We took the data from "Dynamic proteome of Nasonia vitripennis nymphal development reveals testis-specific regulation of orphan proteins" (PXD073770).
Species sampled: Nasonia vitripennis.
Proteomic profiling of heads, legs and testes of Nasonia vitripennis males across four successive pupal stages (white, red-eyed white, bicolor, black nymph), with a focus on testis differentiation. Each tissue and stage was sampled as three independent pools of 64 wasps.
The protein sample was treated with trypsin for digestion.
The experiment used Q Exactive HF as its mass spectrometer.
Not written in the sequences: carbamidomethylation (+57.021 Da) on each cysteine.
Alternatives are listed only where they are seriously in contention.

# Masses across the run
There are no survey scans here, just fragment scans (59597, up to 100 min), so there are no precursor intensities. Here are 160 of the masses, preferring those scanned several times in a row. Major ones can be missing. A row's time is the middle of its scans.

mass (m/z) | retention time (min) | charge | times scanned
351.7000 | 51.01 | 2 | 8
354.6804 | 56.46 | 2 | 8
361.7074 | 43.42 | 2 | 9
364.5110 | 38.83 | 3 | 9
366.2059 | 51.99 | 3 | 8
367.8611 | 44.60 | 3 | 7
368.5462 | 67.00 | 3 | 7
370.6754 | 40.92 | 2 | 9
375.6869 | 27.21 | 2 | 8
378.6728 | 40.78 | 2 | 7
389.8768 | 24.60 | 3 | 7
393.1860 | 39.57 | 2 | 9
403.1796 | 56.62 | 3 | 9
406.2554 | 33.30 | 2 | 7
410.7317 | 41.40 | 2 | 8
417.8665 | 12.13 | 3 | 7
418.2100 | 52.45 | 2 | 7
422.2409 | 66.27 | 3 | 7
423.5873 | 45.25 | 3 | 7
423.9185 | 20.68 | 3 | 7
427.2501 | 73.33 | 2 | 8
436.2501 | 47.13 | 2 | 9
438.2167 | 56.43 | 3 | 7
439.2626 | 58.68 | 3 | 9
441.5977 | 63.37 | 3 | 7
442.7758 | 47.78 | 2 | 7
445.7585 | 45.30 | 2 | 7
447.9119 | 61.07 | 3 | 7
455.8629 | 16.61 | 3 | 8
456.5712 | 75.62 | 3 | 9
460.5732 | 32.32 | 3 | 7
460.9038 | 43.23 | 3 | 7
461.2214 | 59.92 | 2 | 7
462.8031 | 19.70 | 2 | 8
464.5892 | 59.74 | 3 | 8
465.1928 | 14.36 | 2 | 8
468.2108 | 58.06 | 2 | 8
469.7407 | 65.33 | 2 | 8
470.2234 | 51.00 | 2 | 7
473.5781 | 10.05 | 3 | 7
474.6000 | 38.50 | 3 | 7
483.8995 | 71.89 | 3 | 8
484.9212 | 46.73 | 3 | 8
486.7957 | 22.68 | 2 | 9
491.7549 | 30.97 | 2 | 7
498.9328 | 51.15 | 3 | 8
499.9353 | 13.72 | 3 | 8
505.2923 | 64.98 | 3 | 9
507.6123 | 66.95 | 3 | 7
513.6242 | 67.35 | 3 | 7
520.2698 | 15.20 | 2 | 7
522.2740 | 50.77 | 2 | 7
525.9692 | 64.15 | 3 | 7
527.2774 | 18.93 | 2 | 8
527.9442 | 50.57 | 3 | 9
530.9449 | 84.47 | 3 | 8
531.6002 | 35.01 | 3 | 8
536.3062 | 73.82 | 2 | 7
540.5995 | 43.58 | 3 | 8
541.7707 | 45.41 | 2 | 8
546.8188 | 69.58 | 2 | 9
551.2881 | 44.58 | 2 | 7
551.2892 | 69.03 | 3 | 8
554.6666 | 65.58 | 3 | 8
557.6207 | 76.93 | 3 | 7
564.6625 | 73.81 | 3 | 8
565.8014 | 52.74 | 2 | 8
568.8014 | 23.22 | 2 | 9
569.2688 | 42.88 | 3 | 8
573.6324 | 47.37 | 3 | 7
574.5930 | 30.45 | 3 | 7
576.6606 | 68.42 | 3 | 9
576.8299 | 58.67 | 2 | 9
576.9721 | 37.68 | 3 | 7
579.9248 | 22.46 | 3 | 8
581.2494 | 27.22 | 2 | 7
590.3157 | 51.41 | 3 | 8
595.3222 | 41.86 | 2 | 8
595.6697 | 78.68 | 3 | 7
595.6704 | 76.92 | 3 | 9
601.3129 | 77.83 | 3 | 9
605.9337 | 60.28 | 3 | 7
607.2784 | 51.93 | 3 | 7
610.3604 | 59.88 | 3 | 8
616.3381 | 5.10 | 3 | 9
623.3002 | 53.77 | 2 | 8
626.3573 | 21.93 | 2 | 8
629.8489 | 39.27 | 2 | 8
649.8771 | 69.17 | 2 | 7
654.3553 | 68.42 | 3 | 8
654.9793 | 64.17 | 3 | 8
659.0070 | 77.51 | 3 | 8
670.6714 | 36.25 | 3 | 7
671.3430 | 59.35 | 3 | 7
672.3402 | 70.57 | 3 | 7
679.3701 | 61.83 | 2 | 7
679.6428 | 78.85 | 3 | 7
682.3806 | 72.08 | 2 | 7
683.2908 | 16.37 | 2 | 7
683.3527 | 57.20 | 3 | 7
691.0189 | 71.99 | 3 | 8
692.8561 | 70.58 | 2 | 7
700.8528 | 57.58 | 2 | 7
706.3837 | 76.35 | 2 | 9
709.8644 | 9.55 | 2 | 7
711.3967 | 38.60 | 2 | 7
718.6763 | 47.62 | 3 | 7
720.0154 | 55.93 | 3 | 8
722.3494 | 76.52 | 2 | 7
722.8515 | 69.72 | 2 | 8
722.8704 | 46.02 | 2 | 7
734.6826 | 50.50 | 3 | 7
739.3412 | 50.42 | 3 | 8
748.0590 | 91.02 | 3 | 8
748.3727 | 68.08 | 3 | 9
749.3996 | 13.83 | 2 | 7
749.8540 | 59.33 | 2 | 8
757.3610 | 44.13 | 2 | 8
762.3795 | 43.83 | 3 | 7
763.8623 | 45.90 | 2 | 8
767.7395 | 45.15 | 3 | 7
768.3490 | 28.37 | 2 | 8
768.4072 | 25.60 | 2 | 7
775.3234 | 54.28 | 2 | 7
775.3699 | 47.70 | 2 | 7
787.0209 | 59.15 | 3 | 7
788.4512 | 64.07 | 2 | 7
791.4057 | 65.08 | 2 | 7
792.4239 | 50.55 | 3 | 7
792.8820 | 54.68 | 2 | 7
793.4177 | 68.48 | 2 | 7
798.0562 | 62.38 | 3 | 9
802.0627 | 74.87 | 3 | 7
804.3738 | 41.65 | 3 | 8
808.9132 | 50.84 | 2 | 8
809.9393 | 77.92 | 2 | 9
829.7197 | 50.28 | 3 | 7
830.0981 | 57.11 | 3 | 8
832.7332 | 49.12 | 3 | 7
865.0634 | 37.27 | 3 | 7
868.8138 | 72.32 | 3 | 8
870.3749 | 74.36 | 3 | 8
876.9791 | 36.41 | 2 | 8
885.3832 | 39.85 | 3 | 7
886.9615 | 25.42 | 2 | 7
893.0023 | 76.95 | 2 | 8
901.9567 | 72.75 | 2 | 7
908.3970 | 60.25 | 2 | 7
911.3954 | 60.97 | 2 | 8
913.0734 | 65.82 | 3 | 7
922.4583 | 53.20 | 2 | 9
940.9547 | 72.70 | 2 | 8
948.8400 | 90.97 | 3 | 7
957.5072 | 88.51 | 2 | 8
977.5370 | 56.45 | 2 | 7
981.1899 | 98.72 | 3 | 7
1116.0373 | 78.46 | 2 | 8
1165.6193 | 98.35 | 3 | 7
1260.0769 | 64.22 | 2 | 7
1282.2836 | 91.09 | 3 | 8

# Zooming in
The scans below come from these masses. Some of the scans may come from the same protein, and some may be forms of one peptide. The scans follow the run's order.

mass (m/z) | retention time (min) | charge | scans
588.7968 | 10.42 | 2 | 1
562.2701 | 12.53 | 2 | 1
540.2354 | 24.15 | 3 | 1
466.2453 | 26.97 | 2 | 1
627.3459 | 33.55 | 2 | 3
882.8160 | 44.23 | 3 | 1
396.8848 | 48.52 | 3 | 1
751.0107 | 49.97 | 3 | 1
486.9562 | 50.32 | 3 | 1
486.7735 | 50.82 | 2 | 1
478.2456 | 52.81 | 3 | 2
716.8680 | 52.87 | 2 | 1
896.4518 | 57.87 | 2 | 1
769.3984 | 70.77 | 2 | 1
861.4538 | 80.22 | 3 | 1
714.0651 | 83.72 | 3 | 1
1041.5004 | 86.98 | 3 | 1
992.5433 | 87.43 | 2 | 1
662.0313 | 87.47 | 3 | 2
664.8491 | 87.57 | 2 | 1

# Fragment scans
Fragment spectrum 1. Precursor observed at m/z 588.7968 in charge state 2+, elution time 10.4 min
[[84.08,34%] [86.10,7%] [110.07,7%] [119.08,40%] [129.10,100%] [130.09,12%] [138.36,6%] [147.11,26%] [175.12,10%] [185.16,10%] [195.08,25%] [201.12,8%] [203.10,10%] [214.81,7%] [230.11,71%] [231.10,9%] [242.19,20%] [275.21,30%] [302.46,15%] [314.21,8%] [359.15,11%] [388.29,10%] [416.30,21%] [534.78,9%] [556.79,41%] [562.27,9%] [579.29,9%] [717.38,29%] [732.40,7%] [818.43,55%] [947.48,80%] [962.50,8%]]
Assignment: TQETGEDLRK, secure
Peak identities:
- y1, 147.11
- y3, 416.30
- y6, 717.38
- y7, 818.43
- y8, 947.48
- b2, 230.11
- b3, 359.15
- y1-18, 129.10
- y1-17, 130.09
- internal ET-28, 203.10
- internal ET, 231.10
- Imm-K-17, 84.08
- Imm-L/I, 86.10

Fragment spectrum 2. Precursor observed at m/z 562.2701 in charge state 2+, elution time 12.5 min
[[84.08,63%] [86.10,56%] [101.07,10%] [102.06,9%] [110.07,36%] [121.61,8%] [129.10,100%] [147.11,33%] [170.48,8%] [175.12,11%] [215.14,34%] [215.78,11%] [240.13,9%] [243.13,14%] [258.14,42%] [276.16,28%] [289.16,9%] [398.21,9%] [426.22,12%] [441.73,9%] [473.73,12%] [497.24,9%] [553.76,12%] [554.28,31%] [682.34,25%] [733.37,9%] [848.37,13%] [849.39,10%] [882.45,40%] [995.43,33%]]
Assignment: KGTESVMDEK, probable
Peak identities:
- y1, 147.11
- y2, 276.16
- y9, 995.43
- b7, 733.37
- b8, 848.37
- y1-18, 129.10
- y2-18, 258.14
- b4-18, 398.21
- precursor-17(2+), 553.76
- Imm-K-17, 84.08
- Imm-E, 102.06

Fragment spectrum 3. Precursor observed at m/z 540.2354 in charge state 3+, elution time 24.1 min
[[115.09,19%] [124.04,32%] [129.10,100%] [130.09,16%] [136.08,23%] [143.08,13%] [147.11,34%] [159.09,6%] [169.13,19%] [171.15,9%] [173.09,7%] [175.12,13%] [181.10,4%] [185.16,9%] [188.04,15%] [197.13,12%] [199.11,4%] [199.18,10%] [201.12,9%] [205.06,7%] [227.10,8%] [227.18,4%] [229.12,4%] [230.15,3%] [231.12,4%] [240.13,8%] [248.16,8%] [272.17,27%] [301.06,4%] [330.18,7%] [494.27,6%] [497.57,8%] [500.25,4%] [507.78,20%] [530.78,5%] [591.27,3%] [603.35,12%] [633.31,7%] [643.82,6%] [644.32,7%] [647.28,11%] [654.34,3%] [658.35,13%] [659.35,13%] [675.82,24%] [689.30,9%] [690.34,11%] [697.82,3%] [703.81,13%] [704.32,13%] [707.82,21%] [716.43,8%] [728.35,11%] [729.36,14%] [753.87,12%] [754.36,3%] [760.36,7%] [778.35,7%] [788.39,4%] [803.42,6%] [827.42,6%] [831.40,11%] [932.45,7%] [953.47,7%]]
Assignment: not identified

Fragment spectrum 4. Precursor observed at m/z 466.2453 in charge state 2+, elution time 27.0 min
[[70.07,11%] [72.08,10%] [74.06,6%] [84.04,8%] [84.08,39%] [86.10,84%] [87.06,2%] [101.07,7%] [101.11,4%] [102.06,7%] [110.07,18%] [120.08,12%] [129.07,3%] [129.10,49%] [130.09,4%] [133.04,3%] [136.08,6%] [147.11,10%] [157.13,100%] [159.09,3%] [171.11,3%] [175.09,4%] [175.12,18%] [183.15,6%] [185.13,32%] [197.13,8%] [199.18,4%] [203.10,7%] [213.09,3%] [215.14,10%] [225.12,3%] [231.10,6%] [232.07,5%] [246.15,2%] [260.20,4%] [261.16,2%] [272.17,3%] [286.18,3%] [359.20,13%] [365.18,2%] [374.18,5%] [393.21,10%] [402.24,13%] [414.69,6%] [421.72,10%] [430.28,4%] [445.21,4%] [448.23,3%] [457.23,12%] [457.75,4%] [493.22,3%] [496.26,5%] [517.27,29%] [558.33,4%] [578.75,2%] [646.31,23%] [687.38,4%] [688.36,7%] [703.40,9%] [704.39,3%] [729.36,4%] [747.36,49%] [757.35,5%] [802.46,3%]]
Assignment: ALTEDNLR, secure
Peak identities:
- y1, 175.12
- y3, 402.24
- y4, 517.27
- y5, 646.31
- y6, 747.36
- y6(2+), 374.18
- b2, 185.13
- b3, 286.18
- y6-18, 729.36
- y6-18(2+), 365.18
- y7-18(2+), 421.72
- a2, 157.13
- precursor-18(2+), 457.23
- internal LT-18, 197.13
- internal TE-28, 203.10
- internal TE-18, 213.09
- internal LT, 215.14
- internal TE, 231.10
- Imm-T, 74.06
- Imm-E-18, 84.04
- Imm-L/I, 86.10
- Imm-N, 87.06
- Imm-E, 102.06

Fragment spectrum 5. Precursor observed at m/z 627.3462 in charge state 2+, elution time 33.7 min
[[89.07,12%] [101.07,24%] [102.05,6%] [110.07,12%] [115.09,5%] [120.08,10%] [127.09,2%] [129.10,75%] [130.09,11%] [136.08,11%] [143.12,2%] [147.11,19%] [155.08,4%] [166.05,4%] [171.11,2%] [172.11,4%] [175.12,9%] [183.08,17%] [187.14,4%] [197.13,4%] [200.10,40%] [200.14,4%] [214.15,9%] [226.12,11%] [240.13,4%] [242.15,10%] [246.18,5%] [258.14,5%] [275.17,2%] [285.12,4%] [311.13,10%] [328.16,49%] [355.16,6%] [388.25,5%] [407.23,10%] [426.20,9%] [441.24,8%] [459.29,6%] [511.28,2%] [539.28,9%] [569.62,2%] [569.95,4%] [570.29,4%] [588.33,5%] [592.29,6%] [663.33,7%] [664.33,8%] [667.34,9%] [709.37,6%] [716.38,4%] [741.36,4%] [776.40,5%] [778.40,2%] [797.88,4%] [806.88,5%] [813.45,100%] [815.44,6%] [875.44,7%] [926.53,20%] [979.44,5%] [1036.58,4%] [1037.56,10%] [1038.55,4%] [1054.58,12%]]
Assignment: AQQLPQEALQK, secure
Peak identities:
- y1, 147.11
- y2, 275.17
- y3, 388.25
- y4, 459.29
- y5, 588.33
- y6, 716.38
- y7, 813.45
- y7(2+), 407.23
- y8, 926.53
- y9, 1054.58
- b2, 200.10
- b3, 328.16
- b4, 441.24
- y1-18, 129.10
- y1-17, 130.09
- y2-17, 258.14
- y9-18, 1036.58
- y9-17, 1037.56
- b2-17, 183.08
- b3-17, 311.13
- a2, 172.11
- internal QL-28, 214.15
- internal PQ, 226.12
- internal QL, 242.15
- internal PQE, 355.16
- internal PQEA, 426.20
- internal PQEAL, 539.28
- internal PQEALQ, 667.34
- Imm-Q, 101.07
- Imm-E, 102.05

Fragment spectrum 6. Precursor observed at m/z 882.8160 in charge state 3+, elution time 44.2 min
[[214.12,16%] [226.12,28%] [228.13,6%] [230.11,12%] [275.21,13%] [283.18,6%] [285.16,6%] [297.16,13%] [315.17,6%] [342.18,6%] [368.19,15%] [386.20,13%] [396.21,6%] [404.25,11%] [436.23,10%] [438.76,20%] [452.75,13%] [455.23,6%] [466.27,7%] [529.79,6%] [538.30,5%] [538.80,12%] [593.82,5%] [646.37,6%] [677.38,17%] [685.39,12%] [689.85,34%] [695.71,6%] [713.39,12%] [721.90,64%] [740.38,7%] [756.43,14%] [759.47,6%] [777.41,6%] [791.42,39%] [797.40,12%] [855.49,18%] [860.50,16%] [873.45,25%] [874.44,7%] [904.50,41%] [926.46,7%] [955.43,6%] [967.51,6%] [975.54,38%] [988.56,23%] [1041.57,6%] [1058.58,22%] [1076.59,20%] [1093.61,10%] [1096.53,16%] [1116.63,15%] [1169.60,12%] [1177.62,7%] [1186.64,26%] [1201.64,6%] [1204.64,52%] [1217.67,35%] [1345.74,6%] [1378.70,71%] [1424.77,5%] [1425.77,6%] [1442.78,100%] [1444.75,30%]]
Assignment: LNAHLQNIATQPQTQQTIEIEKK, secure
Peak identities:
- y2, 275.21
- y3, 404.25
- y5, 646.37
- y7, 860.50
- y8, 988.56
- y9, 1116.63
- y10, 1217.67
- y11, 1345.74
- y12, 1442.78
- y12(2+), 721.90
- b2, 228.13
- b4, 436.23
- b6, 677.38
- b7, 791.42
- b7(2+), 396.21
- b8, 904.50
- b8(2+), 452.75
- b9, 975.54
- b10, 1076.59
- b10(2+), 538.80
- b11, 1204.64
- y12-18, 1424.77
- y12-17, 1425.77
- y12-17(2+), 713.39
- y13-17(2+), 777.41
- y21-17(2+), 1201.64
- b10-18, 1058.58
- b10-18(2+), 529.79
- b11-18(2+), 593.82
- b21-18(2+), 1177.62
- internal QP, 226.12
- internal TQ, 230.11
- internal TQPQ, 455.23
Looks chimeric with: AAAATPGKEAVAMETFAK/2 at m/z 882.45, with b3 214.12, b4 285.16, b5 386.20, y4 466.27, y10 1096.53, b13 1169.60, y13 1378.70

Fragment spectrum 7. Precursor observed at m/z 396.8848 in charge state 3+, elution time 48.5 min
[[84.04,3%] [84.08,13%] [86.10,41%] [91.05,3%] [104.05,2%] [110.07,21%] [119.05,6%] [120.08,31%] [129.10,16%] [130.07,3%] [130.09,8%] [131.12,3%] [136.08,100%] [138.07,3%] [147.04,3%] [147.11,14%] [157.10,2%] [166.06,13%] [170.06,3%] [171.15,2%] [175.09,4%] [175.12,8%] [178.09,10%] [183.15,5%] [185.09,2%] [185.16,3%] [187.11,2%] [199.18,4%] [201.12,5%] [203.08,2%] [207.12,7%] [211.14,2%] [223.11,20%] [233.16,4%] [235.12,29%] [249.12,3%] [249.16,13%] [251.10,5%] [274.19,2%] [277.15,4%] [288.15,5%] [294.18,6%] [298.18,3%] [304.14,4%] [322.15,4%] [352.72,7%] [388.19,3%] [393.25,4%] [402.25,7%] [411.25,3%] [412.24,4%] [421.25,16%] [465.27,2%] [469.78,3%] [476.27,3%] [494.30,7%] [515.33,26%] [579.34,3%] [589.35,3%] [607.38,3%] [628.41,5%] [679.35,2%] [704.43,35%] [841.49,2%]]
Assignment: YSPHPISLFK, secure
Peak identities:
- y1, 147.11
- y2, 294.18
- y4, 494.30
- y5, 607.38
- y6, 704.43
- y6(2+), 352.72
- y7, 841.49
- y7(2+), 421.25
- y8(2+), 469.78
- b2, 251.10
- y1-18, 129.10
- y1-17, 130.09
- y2-17, 277.15
- y7-18(2+), 412.24
- a2, 223.11
- internal SP-28, 157.10
- internal PI-28, 183.15
- internal SP, 185.09
- internal IS, 201.12
- internal PH-28, 207.12
- internal PI, 211.14
- internal PH, 235.12
- internal PIS, 298.18
- internal SPH-18, 304.14
- internal SPH, 322.15
- Imm-K-17, 84.08
- Imm-L/I, 86.10
- Imm-H, 110.07
- Imm-F, 120.08
- Imm-Y, 136.08

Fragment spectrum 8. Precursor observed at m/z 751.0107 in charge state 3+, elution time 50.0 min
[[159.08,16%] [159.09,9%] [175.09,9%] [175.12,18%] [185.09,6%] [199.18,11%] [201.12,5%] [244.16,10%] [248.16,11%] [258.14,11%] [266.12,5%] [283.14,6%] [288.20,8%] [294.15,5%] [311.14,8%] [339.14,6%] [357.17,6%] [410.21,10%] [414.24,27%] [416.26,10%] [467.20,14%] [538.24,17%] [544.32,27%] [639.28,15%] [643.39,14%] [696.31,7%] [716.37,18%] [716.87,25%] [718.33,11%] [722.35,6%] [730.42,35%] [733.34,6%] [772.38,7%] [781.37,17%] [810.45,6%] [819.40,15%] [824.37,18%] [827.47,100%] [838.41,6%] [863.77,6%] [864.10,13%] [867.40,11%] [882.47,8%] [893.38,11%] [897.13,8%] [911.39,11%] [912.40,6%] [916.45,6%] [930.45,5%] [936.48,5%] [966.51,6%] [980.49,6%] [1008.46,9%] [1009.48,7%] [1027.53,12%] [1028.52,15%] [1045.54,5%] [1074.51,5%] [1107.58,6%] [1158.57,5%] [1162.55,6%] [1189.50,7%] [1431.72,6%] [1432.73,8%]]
Assignment: SSSEWIYESTTLSGNHNNPK, uncertain
Peak identities:
- y2, 244.16
- y8, 867.40
- y9, 980.49
- y14(2+), 781.37
- Imm-W, 159.09

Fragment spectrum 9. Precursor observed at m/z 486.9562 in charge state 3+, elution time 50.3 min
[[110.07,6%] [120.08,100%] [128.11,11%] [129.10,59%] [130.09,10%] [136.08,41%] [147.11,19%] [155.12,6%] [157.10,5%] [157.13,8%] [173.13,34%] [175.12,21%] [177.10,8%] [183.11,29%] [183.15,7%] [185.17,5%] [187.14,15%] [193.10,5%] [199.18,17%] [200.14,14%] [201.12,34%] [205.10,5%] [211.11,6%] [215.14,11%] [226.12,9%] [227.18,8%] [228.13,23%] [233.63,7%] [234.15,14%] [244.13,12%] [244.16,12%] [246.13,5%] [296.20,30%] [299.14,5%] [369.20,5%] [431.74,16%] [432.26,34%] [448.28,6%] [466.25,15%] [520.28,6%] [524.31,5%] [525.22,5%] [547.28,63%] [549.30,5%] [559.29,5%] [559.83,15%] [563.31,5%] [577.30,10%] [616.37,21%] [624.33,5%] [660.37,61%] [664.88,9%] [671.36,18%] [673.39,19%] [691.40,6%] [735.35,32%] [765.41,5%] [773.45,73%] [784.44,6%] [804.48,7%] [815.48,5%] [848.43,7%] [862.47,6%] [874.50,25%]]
Assignment: LNLADKLKDTISK, secure
Peak identities:
- y1, 147.11
- y2, 234.15
- y4, 448.28
- y5, 563.31
- y6, 691.40
- y7, 804.48
- y9(2+), 524.31
- y10(2+), 559.83
- y11(2+), 616.37
- y12(2+), 673.39
- b2, 228.13
- y1-18, 129.10
- y1-17, 130.09
- y12-17(2+), 664.88
- b2-17, 211.11
- a2, 200.14

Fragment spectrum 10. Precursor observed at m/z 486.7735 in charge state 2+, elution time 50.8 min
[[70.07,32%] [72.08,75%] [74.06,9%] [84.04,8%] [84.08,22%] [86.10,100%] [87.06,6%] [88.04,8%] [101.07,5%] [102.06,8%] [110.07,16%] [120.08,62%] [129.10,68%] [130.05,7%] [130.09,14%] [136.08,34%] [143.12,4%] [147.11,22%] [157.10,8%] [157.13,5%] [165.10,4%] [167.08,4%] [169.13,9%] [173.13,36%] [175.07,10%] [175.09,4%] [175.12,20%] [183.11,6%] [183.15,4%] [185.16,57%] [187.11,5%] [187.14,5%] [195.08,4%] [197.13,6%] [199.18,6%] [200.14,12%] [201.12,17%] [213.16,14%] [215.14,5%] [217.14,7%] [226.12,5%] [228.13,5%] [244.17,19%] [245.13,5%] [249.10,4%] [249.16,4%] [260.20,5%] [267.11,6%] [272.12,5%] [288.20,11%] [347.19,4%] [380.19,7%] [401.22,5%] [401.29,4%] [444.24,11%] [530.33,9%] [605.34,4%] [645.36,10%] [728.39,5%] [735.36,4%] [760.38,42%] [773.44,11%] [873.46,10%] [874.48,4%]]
Assignment: VLDDELIR, secure
Peak identities:
- y1, 175.12
- y2, 288.20
- y3, 401.29
- y4, 530.33
- y5, 645.36
- y6, 760.38
- y7, 873.46
- b2, 213.16
- a2, 185.16
- Imm-V, 72.08
- Imm-E-18, 84.04
- Imm-L/I, 86.10
- Imm-D, 88.04
- Imm-E, 102.06

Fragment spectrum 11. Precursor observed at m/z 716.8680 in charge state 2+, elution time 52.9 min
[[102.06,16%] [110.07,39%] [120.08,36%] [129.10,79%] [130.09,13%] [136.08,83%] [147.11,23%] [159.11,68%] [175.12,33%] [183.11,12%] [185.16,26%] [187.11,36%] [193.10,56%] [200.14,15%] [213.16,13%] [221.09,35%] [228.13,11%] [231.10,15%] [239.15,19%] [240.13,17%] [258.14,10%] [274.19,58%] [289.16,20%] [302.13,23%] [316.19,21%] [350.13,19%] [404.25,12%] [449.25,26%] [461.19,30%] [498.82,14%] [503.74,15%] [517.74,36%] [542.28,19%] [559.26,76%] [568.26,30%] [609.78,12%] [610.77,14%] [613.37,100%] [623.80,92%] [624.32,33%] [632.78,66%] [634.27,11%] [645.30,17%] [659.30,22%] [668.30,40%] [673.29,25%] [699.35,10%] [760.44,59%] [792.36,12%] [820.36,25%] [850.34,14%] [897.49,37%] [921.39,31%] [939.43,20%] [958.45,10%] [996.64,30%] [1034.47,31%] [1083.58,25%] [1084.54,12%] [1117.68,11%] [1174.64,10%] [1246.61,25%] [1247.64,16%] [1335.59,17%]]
Assignment: SVYGEHFPIEVR, secure
Peak identities:
- y1, 175.12
- y2, 274.19
- y5, 613.37
- y6, 760.44
- y7, 897.49
- y7(2+), 449.25
- y10, 1246.61
- b2, 187.11
- b6, 673.29
- b7, 820.36
- a2, 159.11
- a6, 645.30
- a7, 792.36
- internal YGE, 350.13
- Imm-E, 102.06
- Imm-H, 110.07
- Imm-F, 120.08
- Imm-Y, 136.08

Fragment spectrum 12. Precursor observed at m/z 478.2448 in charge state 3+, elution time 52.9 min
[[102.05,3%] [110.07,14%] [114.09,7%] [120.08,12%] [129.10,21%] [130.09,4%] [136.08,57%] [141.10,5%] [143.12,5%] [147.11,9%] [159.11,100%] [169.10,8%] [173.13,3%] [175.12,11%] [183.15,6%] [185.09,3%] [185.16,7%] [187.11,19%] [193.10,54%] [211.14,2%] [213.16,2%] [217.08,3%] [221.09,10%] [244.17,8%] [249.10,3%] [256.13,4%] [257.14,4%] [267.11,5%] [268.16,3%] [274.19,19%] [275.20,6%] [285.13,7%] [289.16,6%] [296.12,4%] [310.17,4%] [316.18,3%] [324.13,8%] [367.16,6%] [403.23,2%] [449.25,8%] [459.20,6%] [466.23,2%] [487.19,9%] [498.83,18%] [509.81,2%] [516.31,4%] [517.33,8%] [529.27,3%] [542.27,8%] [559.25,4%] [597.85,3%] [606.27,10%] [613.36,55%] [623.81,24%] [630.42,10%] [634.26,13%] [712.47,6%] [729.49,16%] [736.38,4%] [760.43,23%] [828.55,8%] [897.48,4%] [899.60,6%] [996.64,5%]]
The same neutral mass as scan 11, in a different charge state and at about the same time. Shared peaks include scan 11's b2, y1, y2, y5, y6 and y7(2+).
Assignment: SVYGEHFPIEVR, secure
Peak identities:
- y1, 175.12
- y2, 274.19
- y3, 403.23
- y4, 516.31
- y5, 613.36
- y6, 760.43
- y7(2+), 449.25
- y10(2+), 623.81
- b2, 187.11
- b2-18, 169.10
- a2, 159.11
- internal PI-28, 183.15
- internal PI, 211.14
- internal EH-18, 249.10
- internal EH, 267.11
- internal HF, 285.13
- internal GEH, 324.13
- internal YGEH, 487.19
- Imm-E, 102.05
- Imm-H, 110.07
- Imm-F, 120.08
- Imm-Y, 136.08
Looks chimeric with: GYESPAVVILEKK/3 at m/z 478.27, with y1 147.11, b2 221.09, y2 275.20, y4 517.33, y5 630.42, y6 729.49, y7 828.55, y8 899.60

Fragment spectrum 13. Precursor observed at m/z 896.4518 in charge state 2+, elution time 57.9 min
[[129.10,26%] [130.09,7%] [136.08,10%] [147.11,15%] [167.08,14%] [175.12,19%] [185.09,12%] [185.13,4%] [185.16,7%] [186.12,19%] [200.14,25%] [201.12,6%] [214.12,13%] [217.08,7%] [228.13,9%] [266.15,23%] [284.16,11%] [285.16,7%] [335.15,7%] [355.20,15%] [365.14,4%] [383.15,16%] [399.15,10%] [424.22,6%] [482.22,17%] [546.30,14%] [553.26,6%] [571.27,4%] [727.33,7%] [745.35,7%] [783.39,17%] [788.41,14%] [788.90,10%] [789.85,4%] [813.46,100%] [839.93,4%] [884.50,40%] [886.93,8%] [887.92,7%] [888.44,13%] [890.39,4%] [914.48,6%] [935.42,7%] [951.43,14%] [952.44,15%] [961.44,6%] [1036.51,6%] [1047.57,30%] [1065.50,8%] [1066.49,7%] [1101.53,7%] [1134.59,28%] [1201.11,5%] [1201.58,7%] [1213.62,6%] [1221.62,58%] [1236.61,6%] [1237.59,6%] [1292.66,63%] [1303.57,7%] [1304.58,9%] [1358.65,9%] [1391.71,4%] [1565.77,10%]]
Assignment: DTPSVASSYAPGLGQSVR, secure
Peak identities:
- y1, 175.12
- y5, 546.30
- y8, 813.46
- y9, 884.50
- y11, 1134.59
- y12, 1221.62
- y13, 1292.66
- y16(2+), 788.41
- b2, 217.08
- b6, 571.27
- b4-18, 383.15
- b5-18, 482.22
- b6-18, 553.26
- b8-18, 727.33
- b9-18, 890.39
- precursor-17(2+), 887.92
- internal PS-18, 167.08
- internal PS, 185.09
- internal GLG, 228.13
- internal PSV-18, 266.15
- internal PSV, 284.16
- internal PSVA, 355.20
- Imm-Y, 136.08

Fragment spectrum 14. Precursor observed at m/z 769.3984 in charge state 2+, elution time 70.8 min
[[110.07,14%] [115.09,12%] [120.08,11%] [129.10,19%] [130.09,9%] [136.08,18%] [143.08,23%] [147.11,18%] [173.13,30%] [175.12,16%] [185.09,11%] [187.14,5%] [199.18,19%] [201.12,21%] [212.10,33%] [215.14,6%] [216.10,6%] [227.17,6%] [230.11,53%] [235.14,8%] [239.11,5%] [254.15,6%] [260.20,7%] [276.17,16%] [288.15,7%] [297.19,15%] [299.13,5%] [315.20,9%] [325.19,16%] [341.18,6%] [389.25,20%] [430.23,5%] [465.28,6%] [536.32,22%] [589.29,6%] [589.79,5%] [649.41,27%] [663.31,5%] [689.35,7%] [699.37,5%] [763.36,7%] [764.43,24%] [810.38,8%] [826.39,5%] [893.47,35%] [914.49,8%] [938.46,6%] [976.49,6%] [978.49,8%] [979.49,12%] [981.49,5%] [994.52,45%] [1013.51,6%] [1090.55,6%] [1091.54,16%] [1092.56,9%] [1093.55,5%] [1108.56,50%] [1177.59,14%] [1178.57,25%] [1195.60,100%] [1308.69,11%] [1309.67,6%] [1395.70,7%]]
Assignment: AASLSNTEDLFLTR, secure
Peak identities:
- y1, 175.12
- y2, 276.17
- y3, 389.25
- y4, 536.32
- y5, 649.41
- y6, 764.43
- y7, 893.47
- y8, 994.52
- y9, 1108.56
- y10, 1195.60
- y11, 1308.69
- y12, 1395.70
- b2, 143.08
- b3, 230.11
- b5, 430.23
- y9-18, 1090.55
- y9-17, 1091.54
- y10-18, 1177.59
- y10-17, 1178.57
- y10-18(2+), 589.29
- y10-17(2+), 589.79
- y12-18(2+), 689.35
- b3-18, 212.10
- b4-18, 325.19
- a2, 115.09
- internal SL-28, 173.13
- internal LT-28, 187.14
- internal SL, 201.12
- internal LT, 215.14
- internal NT, 216.10
- internal SLS, 288.15
- Imm-F, 120.08

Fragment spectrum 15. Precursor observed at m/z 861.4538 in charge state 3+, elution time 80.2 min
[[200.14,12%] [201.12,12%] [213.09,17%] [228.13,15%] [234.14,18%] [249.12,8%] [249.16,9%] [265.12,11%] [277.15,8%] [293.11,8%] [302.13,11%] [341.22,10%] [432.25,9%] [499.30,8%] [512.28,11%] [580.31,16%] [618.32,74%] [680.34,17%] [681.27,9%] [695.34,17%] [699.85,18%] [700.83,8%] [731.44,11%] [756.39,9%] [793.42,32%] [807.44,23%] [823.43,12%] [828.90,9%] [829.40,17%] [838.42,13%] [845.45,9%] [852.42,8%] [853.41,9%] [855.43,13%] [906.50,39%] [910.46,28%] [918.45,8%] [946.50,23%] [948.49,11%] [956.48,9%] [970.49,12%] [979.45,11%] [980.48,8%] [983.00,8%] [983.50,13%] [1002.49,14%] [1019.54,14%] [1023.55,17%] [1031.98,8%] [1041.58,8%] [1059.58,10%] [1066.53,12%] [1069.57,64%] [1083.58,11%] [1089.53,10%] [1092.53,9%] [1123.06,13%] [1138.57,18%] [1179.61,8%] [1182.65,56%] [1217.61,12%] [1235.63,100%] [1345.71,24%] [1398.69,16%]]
Assignment: VSDLQHLLYLYPDLSKDQAFSK selected as M+2, secure
Peak identities:
- y2, 234.14
- y5, 580.31
- y6, 695.34
- y7, 823.43
- y8, 910.46
- y9, 1023.55
- y9(2+), 512.28
- y10, 1138.57
- y11, 1235.63
- y11(2+), 618.32
- y12, 1398.69
- y12(2+), 699.85
- y13(2+), 756.39
- y17(2+), 1019.54
- b3, 302.13
- b6, 680.34
- b7, 793.42
- b8, 906.50
- b9, 1069.57
- b10, 1182.65
- b11, 1345.71
- b21(2+), 1217.61
- a9, 1041.58
- internal LS, 201.12
- internal PD, 213.09
- internal LY-28, 249.16
- internal LY, 277.15

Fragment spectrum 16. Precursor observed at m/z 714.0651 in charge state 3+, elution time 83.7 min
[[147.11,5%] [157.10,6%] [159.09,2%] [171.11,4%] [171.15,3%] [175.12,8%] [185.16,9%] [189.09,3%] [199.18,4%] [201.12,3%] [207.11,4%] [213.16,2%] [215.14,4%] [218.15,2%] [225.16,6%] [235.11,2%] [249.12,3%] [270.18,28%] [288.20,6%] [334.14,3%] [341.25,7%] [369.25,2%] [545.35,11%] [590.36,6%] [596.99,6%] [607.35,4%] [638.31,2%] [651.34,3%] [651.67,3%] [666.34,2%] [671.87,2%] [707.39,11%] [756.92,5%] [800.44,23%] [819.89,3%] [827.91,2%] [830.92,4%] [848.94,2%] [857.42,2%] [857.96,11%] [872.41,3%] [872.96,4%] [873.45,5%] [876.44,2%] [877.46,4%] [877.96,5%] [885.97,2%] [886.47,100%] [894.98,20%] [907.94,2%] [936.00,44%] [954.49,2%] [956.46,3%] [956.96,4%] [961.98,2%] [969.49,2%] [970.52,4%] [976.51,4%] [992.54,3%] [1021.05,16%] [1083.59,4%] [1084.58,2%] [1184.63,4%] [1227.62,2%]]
Assignment: VGLVGDSVAEIAQQLDTLRR, secure
Peak identities:
- y1, 175.12
- y4, 545.35
- y10(2+), 607.35
- y11(2+), 671.87
- y12(2+), 707.39
- y13(2+), 756.92
- y14(2+), 800.44
- y15(2+), 857.96
- y16(2+), 886.47
- y17(2+), 936.00
- y18(2+), 992.54
- y19(2+), 1021.05
- b2, 157.10
- b3, 270.18
- b4, 369.25
- y9-17, 1083.59
- y16-18(2+), 877.46
- y16-17(2+), 877.96
- a4, 341.25
- internal GL, 171.11
- internal LV-28, 185.16
- internal LV, 213.16
- internal TL, 215.14

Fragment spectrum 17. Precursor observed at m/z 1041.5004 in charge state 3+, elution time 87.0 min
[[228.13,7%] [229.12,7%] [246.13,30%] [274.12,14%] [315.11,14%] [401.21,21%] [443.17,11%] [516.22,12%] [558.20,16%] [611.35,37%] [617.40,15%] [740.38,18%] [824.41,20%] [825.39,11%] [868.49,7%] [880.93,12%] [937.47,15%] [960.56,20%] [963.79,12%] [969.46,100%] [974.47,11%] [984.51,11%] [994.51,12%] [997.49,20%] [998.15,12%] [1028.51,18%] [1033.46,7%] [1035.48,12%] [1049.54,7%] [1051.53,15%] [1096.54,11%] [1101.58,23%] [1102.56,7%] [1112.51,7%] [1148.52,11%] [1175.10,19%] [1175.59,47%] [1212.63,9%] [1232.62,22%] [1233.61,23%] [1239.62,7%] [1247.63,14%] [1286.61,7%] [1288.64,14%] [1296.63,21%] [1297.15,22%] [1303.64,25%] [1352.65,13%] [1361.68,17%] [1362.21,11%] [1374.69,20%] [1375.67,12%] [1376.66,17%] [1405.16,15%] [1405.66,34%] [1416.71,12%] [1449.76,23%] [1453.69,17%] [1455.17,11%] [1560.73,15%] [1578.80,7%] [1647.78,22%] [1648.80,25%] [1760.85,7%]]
Assignment: GGTPGCQDFTNLLLSWAQFCKEPLPER selected as M+1, secure
Peak identities:
- y3, 401.21
- y5, 611.35
- y6, 740.38
- y7, 868.49
- y8, 1028.51
- y9, 1175.59
- y10, 1303.64
- y11, 1374.69
- y12, 1560.73
- y13, 1647.78
- y13(2+), 824.41
- y14, 1760.85
- y14(2+), 880.93
- y15(2+), 937.47
- y18(2+), 1101.58
- y19(2+), 1175.10
- y20(2+), 1232.62
- y21(2+), 1296.63
- y22(2+), 1376.66
- y23(2+), 1405.16
- y24(2+), 1453.69
- y24(3+), 969.46
- y10-17, 1286.61
- b24-17(2+), 1352.65
- precursor-17(3+), 1035.48
- internal PGC, 315.11
- internal PGCQ, 443.17
- internal PGCQD, 558.20
- y23(2+)+i, 1405.66

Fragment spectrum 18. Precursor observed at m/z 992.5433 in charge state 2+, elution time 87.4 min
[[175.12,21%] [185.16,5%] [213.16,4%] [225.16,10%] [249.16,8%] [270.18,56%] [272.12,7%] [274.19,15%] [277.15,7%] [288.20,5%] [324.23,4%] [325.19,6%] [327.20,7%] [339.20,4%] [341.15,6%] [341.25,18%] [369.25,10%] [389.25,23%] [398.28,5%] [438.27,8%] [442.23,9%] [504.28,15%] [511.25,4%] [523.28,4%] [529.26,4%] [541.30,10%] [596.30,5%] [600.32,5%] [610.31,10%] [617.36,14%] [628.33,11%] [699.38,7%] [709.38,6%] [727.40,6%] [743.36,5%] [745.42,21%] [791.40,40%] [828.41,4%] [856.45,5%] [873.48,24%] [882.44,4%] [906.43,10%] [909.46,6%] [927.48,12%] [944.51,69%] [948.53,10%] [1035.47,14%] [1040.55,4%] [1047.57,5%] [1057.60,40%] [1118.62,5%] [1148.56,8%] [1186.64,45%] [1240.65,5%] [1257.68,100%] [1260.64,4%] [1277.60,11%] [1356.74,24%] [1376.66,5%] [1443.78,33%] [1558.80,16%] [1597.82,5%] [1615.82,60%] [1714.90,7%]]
Compared with scan 16, the neutral mass is about 156.10 Da lighter. The peaks in common include scan 16's b3, b4 and y1. Moved by the same mass: scan 16's y4 to 389.25 (y3 here).
Assignment: VGLVGDSVAEIAQQLDTLR, secure
Peak identities:
- y1, 175.12
- y2, 288.20
- y3, 389.25
- y4, 504.28
- y5, 617.36
- y6, 745.42
- y7, 873.48
- y8, 944.51
- y9, 1057.60
- y10, 1186.64
- y11, 1257.68
- y12, 1356.74
- y13, 1443.78
- y14, 1558.80
- y15, 1615.82
- y16, 1714.90
- b3, 270.18
- b4, 369.25
- b6, 541.30
- b7, 628.33
- b8, 727.40
- b10, 927.48
- y7-17, 856.45
- y11-17, 1240.65
- y15-18, 1597.82
- b6-18, 523.28
- b7-18, 610.31
- b8-18, 709.38
- b10-18, 909.46
- a4, 341.25
- internal LV-28, 185.16
- internal LV, 213.16
- internal VGD, 272.12
- internal GLVG, 327.20
- internal EIAQ, 442.23

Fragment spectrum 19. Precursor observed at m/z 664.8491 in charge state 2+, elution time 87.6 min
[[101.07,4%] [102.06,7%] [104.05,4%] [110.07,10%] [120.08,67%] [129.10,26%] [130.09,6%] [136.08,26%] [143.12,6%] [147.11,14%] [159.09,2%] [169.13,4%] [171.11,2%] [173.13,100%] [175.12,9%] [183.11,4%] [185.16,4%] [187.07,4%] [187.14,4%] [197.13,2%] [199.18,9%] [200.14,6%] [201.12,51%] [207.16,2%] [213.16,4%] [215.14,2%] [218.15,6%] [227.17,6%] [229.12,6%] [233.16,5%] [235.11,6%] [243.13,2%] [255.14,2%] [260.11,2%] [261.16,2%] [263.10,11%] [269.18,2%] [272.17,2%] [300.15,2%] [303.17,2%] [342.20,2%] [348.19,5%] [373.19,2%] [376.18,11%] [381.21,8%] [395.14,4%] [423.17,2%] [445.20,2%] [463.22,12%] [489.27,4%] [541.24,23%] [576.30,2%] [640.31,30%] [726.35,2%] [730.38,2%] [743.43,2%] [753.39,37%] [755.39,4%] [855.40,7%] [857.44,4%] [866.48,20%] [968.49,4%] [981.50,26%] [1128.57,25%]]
Assignment: SLFDIIVCYAK, secure
Peak identities:
- y1, 147.11
- y2, 218.15
- y3, 381.21
- y4, 541.24
- y5, 640.31
- y6, 753.39
- y7, 866.48
- y8, 981.50
- y9, 1128.57
- b2, 201.12
- b3, 348.19
- b4, 463.22
- b5, 576.30
- y1-18, 129.10
- y1-17, 130.09
- y2-18, 200.14
- b2-18, 183.11
- b4-18, 445.20
- a2, 173.13
- internal IV-28, 185.16
- internal II-28, 199.18
- internal IV, 213.16
- internal II, 227.17
- internal DI, 229.12
- internal LF-28, 233.16
- internal YA, 235.11
- internal VC, 260.11
- internal LF, 261.16
- internal FD, 263.10
- internal DII, 342.20
- internal IVC, 373.19
- internal LFD, 376.18
- internal CYA, 395.14
- internal VCY, 423.17
- internal LFDI, 489.27
- Imm-F, 120.08
- Imm-Y, 136.08

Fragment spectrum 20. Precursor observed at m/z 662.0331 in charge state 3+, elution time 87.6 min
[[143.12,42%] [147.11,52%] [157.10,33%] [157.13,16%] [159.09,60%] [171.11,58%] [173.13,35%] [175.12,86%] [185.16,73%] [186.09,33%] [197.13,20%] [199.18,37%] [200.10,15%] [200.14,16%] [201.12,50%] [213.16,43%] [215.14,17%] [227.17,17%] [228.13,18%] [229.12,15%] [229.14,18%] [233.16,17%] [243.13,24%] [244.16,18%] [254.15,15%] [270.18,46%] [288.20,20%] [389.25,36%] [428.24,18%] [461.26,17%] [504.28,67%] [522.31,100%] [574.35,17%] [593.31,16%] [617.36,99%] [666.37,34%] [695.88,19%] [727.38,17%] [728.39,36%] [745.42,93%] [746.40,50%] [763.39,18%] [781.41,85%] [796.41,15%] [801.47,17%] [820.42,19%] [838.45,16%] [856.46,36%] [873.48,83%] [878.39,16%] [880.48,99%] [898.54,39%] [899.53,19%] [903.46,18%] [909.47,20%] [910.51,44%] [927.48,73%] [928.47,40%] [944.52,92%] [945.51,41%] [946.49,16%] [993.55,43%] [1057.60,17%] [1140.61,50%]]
The same neutral mass as scan 18, in a different charge state and at about the same time. The peaks in common include that scan's y2, y3, y4, y5, y6, y7, y8 and y9.
Assignment: VGLVGDSVAEIAQQLDTLR, probable
Peak identities:
- y1, 175.12
- y2, 288.20
- y3, 389.25
- y4, 504.28
- y5, 617.36
- y6, 745.42
- y7, 873.48
- y8, 944.52
- y9, 1057.60
- b2, 157.10
- b3, 270.18
- b10, 927.48
- y6-17, 728.39
- y7-17, 856.46
- y7-18(2+), 428.24
- b10-18, 909.47

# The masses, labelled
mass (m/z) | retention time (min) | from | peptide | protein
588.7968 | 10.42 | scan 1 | TQETGEDLRK | Signal transducer and activator of transcription (A0A7M7QWY5)
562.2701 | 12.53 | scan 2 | KGTESVMDEK | Signal transducer and activator of transcription (A0A7M7QWY5)
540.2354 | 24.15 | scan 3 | unassigned | -
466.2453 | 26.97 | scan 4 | ALTEDNLR | Signal transducer and activator of transcription (A0A7M7QWY5)
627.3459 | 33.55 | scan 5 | AQQLPQEALQK | Signal transducer and activator of transcription (A0A7M7QWY5)
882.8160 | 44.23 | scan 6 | LNAHLQNIATQPQTQQTIEIEKK | Signal transducer and activator of transcription (A0A7M7QWY5)
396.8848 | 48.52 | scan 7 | YSPHPISLFK | Signal transducer and activator of transcription (A0A7M7QWY5)
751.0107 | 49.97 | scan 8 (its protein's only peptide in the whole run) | SSSEWIYESTTLSGNHNNPK (uncertain) | Geranylgeranyl transferase type-2 subunit alpha (A0A7M7GFH1), if the peptide is right (rests on one peptide)
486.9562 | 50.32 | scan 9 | LNLADKLKDTISK | Signal transducer and activator of transcription (A0A7M7QWY5)
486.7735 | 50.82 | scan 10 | VLDDELIR | Signal transducer and activator of transcription (A0A7M7QWY5)
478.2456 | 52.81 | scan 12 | SVYGEHFPIEVR | Signal transducer and activator of transcription (A0A7M7QWY5)
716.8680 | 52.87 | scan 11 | SVYGEHFPIEVR | Signal transducer and activator of transcription (A0A7M7QWY5)
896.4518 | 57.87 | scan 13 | DTPSVASSYAPGLGQSVR | Signal transducer and activator of transcription (A0A7M7QWY5)
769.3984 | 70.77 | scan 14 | AASLSNTEDLFLTR | Signal transducer and activator of transcription (A0A7M7QWY5)
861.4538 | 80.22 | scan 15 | VSDLQHLLYLYPDLSKDQAFSK selected as M+2 | Signal transducer and activator of transcription (A0A7M7QWY5)
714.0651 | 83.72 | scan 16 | VGLVGDSVAEIAQQLDTLRR | Signal transducer and activator of transcription (A0A7M7QWY5)
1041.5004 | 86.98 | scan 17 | GGTPGCQDFTNLLLSWAQFCKEPLPER selected as M+1 | Signal transducer and activator of transcription (A0A7M7QWY5)
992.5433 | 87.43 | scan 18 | VGLVGDSVAEIAQQLDTLR | Signal transducer and activator of transcription (A0A7M7QWY5)
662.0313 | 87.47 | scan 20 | VGLVGDSVAEIAQQLDTLR | Signal transducer and activator of transcription (A0A7M7QWY5)
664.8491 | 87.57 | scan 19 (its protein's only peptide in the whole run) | SLFDIIVCYAK | 5'-nucleotidase domain-containing protein 1 (A0A7M7H2G7) (rests on one peptide)

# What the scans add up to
- Scans 1, 2, 4, 5, 6, 7, 9, 10, 11, 12, 13, 14, 15, 16, 17, 18 and 20: 15 peptides of Signal transducer and activator of transcription (100121885, A0A7M7QWY5). These scans cover residues 7-17, 20-31, 72-85, 99-108, 139-158, 160-169, 187-209, 233-245, 253-260, 439-448, 531-538, 547-573, 665-686 and 762-779 of its 825 residues.